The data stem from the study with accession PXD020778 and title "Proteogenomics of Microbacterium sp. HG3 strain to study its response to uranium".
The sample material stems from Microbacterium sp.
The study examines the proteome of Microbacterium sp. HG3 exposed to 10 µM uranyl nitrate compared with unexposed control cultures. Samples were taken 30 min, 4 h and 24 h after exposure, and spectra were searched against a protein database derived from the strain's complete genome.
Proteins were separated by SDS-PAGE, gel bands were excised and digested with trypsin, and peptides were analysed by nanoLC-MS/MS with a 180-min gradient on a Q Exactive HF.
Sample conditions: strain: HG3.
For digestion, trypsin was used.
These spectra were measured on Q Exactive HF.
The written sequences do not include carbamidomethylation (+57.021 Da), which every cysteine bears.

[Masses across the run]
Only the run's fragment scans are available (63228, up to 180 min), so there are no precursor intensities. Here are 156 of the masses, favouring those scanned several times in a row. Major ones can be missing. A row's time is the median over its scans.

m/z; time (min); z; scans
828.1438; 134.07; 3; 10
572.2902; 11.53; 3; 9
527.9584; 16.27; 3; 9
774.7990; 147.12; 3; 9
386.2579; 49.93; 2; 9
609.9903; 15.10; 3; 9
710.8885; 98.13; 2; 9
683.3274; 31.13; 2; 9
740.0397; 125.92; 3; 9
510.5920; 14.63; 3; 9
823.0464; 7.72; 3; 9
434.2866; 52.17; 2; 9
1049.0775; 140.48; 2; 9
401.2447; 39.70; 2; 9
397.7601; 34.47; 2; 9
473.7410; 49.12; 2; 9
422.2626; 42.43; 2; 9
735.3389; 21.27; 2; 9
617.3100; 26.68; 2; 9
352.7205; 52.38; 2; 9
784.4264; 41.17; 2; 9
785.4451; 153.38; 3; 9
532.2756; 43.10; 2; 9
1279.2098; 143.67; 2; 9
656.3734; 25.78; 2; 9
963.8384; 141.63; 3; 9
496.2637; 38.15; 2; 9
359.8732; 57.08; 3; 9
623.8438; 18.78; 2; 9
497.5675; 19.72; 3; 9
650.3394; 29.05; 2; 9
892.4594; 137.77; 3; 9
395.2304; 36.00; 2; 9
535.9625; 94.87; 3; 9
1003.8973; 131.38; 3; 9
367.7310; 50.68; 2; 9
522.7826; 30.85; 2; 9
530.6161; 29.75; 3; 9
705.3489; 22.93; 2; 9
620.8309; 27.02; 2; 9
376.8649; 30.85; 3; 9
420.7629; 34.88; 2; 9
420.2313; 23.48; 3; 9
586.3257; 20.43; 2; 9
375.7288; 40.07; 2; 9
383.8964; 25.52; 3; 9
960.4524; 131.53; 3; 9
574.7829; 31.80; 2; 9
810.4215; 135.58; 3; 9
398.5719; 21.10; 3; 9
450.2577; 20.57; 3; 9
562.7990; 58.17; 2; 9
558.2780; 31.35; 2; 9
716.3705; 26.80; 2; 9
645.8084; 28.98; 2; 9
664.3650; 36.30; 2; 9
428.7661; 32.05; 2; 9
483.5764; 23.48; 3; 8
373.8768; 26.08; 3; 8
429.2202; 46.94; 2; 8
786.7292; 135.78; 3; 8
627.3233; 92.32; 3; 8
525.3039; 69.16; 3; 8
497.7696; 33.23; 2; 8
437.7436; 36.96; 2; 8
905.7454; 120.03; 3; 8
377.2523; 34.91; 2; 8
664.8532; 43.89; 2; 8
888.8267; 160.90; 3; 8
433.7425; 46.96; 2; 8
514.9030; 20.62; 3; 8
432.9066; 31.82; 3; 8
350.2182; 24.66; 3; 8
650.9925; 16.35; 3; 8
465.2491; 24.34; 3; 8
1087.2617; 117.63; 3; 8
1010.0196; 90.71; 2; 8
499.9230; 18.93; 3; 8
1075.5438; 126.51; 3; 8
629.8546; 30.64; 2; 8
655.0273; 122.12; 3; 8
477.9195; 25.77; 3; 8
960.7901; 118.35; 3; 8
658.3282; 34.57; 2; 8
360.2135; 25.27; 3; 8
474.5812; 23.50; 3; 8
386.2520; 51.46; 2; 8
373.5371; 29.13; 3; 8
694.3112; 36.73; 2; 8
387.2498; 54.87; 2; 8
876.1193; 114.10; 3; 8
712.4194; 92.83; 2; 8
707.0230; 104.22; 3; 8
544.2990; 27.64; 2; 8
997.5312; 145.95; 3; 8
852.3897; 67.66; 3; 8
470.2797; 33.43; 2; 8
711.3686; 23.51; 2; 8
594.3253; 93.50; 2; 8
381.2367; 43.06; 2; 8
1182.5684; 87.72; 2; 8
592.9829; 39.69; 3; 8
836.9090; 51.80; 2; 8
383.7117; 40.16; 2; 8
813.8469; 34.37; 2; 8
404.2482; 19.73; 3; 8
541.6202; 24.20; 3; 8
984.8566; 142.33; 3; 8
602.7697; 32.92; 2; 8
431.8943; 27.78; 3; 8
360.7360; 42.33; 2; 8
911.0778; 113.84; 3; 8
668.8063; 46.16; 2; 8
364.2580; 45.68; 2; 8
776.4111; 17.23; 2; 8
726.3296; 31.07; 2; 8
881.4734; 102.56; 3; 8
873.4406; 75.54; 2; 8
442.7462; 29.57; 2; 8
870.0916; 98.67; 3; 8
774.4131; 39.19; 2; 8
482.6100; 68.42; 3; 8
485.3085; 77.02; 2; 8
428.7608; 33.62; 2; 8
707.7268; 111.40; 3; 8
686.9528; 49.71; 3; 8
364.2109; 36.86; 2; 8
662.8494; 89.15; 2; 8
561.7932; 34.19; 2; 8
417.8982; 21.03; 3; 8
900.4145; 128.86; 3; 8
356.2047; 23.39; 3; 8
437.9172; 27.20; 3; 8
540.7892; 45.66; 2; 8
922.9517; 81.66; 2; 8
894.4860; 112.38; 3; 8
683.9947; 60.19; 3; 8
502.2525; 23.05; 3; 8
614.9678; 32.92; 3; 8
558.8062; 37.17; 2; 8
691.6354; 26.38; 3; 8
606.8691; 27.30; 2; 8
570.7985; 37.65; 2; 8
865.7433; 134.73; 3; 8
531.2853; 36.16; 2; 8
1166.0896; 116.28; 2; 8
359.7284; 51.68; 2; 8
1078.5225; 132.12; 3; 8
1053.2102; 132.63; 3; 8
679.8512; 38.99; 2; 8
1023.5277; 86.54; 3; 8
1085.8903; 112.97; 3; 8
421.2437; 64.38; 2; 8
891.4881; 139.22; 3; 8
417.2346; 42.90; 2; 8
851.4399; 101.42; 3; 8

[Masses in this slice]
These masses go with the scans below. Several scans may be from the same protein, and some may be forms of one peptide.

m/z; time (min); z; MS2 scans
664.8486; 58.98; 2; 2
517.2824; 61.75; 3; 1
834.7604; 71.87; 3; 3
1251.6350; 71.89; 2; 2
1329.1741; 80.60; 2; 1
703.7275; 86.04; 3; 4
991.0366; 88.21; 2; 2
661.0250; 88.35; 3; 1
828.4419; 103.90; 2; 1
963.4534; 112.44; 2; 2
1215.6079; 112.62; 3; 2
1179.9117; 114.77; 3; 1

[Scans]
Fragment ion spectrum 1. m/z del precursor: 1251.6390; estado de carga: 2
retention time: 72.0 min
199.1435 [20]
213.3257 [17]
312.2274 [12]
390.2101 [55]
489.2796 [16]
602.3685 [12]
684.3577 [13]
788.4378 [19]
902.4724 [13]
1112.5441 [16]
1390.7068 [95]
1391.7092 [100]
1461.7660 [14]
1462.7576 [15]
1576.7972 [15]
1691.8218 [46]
Possible sequences: {"VVIGEGEKDNAPMLFNGEIVGTGR": 0.90}
Marked peaks:
199.14,b2
312.23,b3
390.21,y4
489.28,y5
602.37,y6
684.36,b7
788.44,y8
902.47,y9
1112.54,b11
1390.71,y13
1391.71,y13 iso1
1461.77,y14
1462.76,y14 iso1

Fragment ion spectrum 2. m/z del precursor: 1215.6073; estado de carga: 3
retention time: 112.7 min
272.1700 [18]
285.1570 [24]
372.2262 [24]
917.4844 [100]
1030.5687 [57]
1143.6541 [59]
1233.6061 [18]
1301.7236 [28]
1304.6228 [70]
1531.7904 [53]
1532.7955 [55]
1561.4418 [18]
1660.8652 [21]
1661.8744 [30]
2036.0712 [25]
Possible sequences: {"NAVASGVDRSEFAPETLTHETESALLGALQEFPR via the M+2 peak": 0.90}
Marked peaks:
272.17,y2
285.16,b3
917.48,y8
1030.57,y9
1143.65,y10
1301.72,y12
1304.62,b13
1660.87,y15
1661.87,y15 iso1

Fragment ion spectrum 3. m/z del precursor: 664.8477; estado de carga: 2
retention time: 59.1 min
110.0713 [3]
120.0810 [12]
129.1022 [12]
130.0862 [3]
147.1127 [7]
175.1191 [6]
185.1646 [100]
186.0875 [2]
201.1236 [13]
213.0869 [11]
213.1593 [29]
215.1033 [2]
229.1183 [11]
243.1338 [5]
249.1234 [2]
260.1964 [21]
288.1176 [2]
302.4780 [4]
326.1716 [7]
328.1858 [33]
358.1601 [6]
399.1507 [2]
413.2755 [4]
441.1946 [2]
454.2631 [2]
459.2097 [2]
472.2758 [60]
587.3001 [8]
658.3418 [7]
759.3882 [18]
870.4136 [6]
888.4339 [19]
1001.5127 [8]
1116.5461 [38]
Possible sequences: {"LVDLETADPDLK": 0.90}
Marked peaks:
129.10,y1-H2O
130.09,y1-NH3
147.11,y1
185.16,a2
201.12,internal-DL-CO
213.09,internal-DP
213.16,b2
215.10,internal-VD
229.12,internal-DL
243.13,internal-LE
260.20,y2
288.12,internal-TAD
326.17,internal-PDL
328.19,b3
358.16,internal-DLE
399.15,internal-ADPD
441.19,internal-DPDL
454.26,y4-H2O
459.21,internal-DLET
472.28,y4
587.30,y5
658.34,y6
759.39,y7
870.41,y8-H2O
888.43,y8
1001.51,y9
1116.55,y10

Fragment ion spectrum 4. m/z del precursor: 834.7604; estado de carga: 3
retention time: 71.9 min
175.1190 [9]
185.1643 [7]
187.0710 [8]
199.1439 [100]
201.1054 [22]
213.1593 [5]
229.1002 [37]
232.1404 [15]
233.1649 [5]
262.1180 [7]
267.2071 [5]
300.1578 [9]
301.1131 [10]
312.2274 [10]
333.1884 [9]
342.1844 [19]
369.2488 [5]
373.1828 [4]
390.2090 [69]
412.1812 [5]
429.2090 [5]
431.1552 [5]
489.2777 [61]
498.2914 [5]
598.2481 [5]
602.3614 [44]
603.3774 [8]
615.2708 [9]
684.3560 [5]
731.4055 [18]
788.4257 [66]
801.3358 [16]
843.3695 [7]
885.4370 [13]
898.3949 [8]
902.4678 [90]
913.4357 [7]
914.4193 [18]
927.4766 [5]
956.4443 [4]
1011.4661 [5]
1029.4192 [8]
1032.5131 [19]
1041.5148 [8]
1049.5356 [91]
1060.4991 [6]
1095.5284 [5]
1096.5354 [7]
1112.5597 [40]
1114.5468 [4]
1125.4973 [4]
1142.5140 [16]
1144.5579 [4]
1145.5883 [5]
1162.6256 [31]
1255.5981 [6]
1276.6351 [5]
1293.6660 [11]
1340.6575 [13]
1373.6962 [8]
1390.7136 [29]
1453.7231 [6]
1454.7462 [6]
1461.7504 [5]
Same neutral mass as scan 1, at another charge and at about the same time. Shared peaks include scan 1's b11, y4, y5, y6, y8, y9, y13 and y14.
Possible sequences: {"VVIGEGEKDNAPMLFNGEIVGTGR": 0.99}
Marked peaks:
175.12,y1
185.16,internal-VI-CO
187.07,internal-GE
199.14,b2
201.11,internal-PM-CO
213.16,internal-VI
229.10,internal-PM
232.14,y2
262.12,internal-FN
300.16,internal-IGE
301.11,internal-DNA
312.23,b3
333.19,y3
342.18,internal-PML
369.25,b4
373.18,y4-NH3
390.21,y4
429.21,internal-KDNA
489.28,y5
498.29,b5
602.36,y6
684.36,b7
731.41,y7
788.43,y8
885.44,y9-NH3
902.47,y9
927.48,b9
1032.51,y10-NH3
1041.51,b10
1049.54,y10
1095.53,b11-NH3
1112.56,b11
1145.59,y11-NH3
1162.63,y11
1276.64,y12-NH3
1293.67,y12
1340.66,b13
1373.70,y13-NH3
1390.71,y13
1453.72,b14
1461.75,y14

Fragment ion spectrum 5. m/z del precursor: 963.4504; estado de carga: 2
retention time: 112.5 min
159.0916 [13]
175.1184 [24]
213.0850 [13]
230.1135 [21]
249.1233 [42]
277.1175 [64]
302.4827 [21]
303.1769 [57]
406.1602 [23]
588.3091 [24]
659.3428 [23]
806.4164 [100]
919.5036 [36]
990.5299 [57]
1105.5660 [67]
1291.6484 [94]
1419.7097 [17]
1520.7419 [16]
Possible sequences: {"FEETQWDAIFAGLDAGR": 0.90}
From: Amino acid ABC transporter substrate-binding protein (F6W70_03280, A0AAD3ZYY4, Microbacterium maritypicum)
Marked peaks:
159.09,Imm-W
175.12,y1
230.11,internal-TQ
249.12,a2
277.12,b2
303.18,y3
406.16,b3
588.31,y6
659.34,y7
806.42,y8
919.50,y9
990.53,y10
1105.57,y11
1291.65,y12
1419.71,y13
1520.74,y14

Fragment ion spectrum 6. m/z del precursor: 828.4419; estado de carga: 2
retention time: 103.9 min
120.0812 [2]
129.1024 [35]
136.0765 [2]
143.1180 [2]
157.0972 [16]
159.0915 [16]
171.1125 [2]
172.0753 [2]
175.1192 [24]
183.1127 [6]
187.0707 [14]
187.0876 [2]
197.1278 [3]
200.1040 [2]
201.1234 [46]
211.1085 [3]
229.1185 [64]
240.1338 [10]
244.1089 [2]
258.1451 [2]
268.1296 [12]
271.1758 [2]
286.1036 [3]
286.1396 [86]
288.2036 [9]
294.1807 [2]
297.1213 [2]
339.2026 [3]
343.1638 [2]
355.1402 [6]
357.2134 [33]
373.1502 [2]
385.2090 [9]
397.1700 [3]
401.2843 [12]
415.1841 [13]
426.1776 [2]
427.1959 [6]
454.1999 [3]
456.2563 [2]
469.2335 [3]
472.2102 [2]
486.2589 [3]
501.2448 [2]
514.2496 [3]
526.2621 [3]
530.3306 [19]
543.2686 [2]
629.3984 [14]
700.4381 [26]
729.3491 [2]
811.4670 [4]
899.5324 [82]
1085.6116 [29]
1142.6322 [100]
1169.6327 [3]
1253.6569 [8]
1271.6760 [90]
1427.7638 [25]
Possible sequences: {"VEGVEGWAQAVELLR": 0.99}
From: Amino acid ABC transporter substrate-binding protein (F6W70_03280, A0AAD3ZYY4, Microbacterium maritypicum)
Marked peaks:
129.10,internal-GV-CO
143.12,internal-AV-CO
157.10,internal-GV
159.09,Imm-W
171.11,internal-AV
175.12,y1
187.07,internal-EG
200.10,internal-AQ
201.12,a2
211.11,b2-H2O
229.12,b2
244.11,internal-GW
258.15,a3
268.13,b3-H2O
271.18,y2-NH3
286.14,b3
288.20,y2
343.16,internal-GVEG
355.14,internal-EGW-H2O
357.21,a4
373.15,internal-EGW
385.21,b4
401.28,y3
415.18,internal-EGVE
486.26,a5
514.25,b5
530.33,y4
629.40,y5
700.44,y6
811.47,y7-NH3
899.53,y8
1085.61,y9
1142.63,y10
1253.66,y11-H2O
1271.68,y11
1427.76,y13

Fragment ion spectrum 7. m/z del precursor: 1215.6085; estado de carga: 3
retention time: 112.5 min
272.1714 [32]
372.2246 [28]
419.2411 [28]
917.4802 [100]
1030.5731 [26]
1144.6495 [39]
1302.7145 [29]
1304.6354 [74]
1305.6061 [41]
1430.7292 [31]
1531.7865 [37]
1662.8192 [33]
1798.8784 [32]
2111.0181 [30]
Possible sequences: {"NAVASGVDRSEFAPETLTHETESALLGALQEFPR via the M+2 peak": 0.50, "N(deam)AVASGVDRSEFAPETLTHETESALLGALQEFPR via the M+1 peak": 0.10, "none of these": 0.40}
The 1 Da shift has two readings: isotope or deamidation.
Marked peaks for the leading candidate:
272.17,y2
419.24,y3
917.48,y8
1030.57,y9
1304.64,b13
1531.79,y14

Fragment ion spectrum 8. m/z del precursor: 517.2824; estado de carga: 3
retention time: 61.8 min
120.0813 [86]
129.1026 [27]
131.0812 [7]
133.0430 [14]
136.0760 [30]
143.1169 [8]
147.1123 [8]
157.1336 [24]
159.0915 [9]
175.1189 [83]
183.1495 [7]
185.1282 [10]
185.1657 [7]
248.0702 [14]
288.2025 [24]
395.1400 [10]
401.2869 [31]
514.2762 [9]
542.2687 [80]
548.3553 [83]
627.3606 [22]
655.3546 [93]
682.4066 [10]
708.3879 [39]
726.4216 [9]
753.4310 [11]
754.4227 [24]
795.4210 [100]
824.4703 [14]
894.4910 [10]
Possible sequences: {"AQRGELVSCFLLR via the M+1 peak": 0.90}
From: Ribonucleoside-diphosphate reductase (nrdE, A0AAJ5VEI5, Microbacterium maritypicum)
Marked peaks:
120.08,Imm-F
133.04,Imm-C(cam)
175.12,y1
248.07,internal-SC
288.20,y2
395.14,internal-SCF
401.29,y3
514.28,a5
542.27,b5
548.36,y4
627.36,a6
655.35,b6
708.39,y5
754.42,b7
795.42,y6
894.49,y7

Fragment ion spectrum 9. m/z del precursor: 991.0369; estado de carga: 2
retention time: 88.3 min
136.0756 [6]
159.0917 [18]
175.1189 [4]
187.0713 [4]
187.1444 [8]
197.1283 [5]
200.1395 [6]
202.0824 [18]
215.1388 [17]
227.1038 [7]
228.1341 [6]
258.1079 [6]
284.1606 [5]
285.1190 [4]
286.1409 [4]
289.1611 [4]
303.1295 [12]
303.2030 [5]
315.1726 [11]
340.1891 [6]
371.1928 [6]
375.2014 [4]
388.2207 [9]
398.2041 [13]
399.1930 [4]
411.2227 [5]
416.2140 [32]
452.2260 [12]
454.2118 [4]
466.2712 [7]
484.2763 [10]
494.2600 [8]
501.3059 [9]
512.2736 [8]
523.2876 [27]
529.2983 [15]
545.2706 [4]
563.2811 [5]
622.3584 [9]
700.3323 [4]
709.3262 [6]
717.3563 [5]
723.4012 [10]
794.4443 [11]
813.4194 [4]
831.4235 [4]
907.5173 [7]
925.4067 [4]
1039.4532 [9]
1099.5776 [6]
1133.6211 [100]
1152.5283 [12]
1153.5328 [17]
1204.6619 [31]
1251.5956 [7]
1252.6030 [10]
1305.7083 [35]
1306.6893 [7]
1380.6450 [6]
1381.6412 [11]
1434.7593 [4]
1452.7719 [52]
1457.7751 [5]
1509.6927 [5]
Possible sequences: {"ITSNIFTAPEIATVGYGVK": 0.99}
Marked peaks:
136.08,Imm-Y
187.14,a2
197.13,b2-H2O
200.14,internal-NI-CO
202.08,internal-SN
215.14,b2
227.10,internal-PE
228.13,internal-NI
284.16,b3-H2O
285.12,internal-TSN-H2O
303.13,internal-TSN
303.20,y3
340.19,internal-PEI
375.20,internal-NIF
388.22,a4
398.20,b4-H2O
399.19,b4-NH3
411.22,internal-APEI
416.21,b4
466.27,y4
501.31,a5
512.27,b5-NH3
523.29,y5
529.30,b5
622.36,y6
723.40,y7
794.44,y8
831.42,b8-NH3
907.52,y9
1133.62,y11
1204.66,y12
1305.71,y13
1434.76,y14-H2O
1452.77,y14

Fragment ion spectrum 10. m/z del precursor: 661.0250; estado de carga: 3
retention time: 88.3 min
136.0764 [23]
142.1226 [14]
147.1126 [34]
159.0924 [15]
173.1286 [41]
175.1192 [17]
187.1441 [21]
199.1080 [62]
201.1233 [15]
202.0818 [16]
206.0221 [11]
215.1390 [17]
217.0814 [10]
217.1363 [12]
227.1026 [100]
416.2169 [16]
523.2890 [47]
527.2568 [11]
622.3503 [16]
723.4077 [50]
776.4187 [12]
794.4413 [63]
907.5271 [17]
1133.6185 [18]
The same neutral mass as scan 9, at another charge and at about the same time. Recurring here: scan 9's b2, b4, y5, y6, y7, y8, y9 and y11.
Possible sequences: {"ITSNIFTAPEIATVGYGVK": 0.99}
Marked peaks:
136.08,Imm-Y
147.11,y1
173.13,internal-TV-CO
187.14,a2
199.11,internal-PE-CO
201.12,internal-TV
202.08,internal-SN
215.14,b2
227.10,internal-PE
416.22,b4
523.29,y5
622.35,y6
723.41,y7
794.44,y8
907.53,y9
1133.62,y11

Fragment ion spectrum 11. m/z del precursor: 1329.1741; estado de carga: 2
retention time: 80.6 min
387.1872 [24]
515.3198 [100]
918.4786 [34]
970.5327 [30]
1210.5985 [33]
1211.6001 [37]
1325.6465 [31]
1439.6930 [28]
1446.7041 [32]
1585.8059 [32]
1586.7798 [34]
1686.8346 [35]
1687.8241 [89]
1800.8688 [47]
Possible sequences: {"VDATINDKLTFLDYETTNSPTGLK via the M+1 peak": 0.90}
From: Amino acid ABC transporter substrate-binding protein (F6W70_03280, A0AAD3ZYY4, Microbacterium maritypicum)
Marked peaks:
387.19,b4
515.32,y5
918.48,y9
970.53,b9
1210.60,y11
1211.60,y11 iso1
1325.65,y12
1585.81,y14
1686.83,y15
1687.82,y15 iso1

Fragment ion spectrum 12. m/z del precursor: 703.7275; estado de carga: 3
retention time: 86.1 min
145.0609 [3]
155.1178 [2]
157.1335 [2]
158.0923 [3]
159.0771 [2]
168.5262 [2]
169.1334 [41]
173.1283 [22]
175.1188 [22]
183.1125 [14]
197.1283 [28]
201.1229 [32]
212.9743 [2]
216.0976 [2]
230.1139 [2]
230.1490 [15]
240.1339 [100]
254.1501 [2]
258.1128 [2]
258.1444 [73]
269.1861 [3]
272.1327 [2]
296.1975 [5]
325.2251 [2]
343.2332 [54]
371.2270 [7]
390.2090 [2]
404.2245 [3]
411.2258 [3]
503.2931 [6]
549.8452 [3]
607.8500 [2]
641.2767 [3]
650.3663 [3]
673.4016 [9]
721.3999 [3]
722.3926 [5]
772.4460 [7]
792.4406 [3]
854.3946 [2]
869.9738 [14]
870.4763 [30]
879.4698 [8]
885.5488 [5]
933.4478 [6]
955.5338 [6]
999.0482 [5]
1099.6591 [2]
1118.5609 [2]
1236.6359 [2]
Possible sequences: {"ISGLPVVDDDGRLVGIITNR": 0.99}
Marked peaks:
145.06,internal-SG
158.09,y1-NH3
169.13,internal-PV-CO
173.13,a2
175.12,y1
183.11,b2-H2O
197.13,internal-PV
201.12,b2
216.10,internal-TN
230.15,a3
240.13,b3-H2O
258.14,b3
272.13,y2-NH3
296.20,internal-PVV
343.23,a4
371.23,b4
390.21,y3
411.23,internal-PVVD
503.29,y4
549.85,y10^2+
641.28,internal-PVVDDD
673.40,y6
869.97,y16^2+
885.55,y8

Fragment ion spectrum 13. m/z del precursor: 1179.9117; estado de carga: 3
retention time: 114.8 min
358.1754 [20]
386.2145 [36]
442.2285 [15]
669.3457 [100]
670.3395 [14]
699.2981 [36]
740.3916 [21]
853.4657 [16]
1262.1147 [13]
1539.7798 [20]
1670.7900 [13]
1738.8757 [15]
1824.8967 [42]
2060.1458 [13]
Possible sequences: {"SLCIGGVDLVPPYPEDSPTPSCSGVVLAPWPNR via the M+1 peak": 0.60, "none of these": 0.40}
Marked peaks:
358.18,internal-PPY
386.21,y3
669.35,y5
699.30,internal-PPYPED
740.39,y6
853.47,y7
1262.11,y23^2+
1539.78,y14
1824.90,y17

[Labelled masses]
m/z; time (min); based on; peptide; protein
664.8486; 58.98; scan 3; LVDLETADPDLK; -
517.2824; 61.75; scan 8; AQRGELVSCFLLR via the M+1 peak; nrdE
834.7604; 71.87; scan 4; VVIGEGEKDNAPMLFNGEIVGTGR; -
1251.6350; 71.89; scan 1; VVIGEGEKDNAPMLFNGEIVGTGR; -
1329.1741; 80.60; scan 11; VDATINDKLTFLDYETTNSPTGLK via the M+1 peak; Amino acid ABC transporter substrate-binding protein (A0AAD3ZYY4)
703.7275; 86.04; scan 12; ISGLPVVDDDGRLVGIITNR; -
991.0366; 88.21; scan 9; ITSNIFTAPEIATVGYGVK; -
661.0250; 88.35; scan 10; ITSNIFTAPEIATVGYGVK; -
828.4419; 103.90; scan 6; VEGVEGWAQAVELLR; Amino acid ABC transporter substrate-binding protein (A0AAD3ZYY4)
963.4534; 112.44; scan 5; FEETQWDAIFAGLDAGR; Amino acid ABC transporter substrate-binding protein (A0AAD3ZYY4)
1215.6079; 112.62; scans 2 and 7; NAVASGVDRSEFAPETLTHETESALLGALQEFPR via the M+2 peak; -
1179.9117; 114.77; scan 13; SLCIGGVDLVPPYPEDSPTPSCSGVVLAPWPNR via the M+1 peak (uncertain); -

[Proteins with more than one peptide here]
- Scans 5, 6 and 11: 3 peptides of Amino acid ABC transporter substrate-binding protein (F6W70_03280, A0AAD3ZYY4, Microbacterium maritypicum). These scans cover residues 93-109, 179-193 and 197-220 of its 273 residues.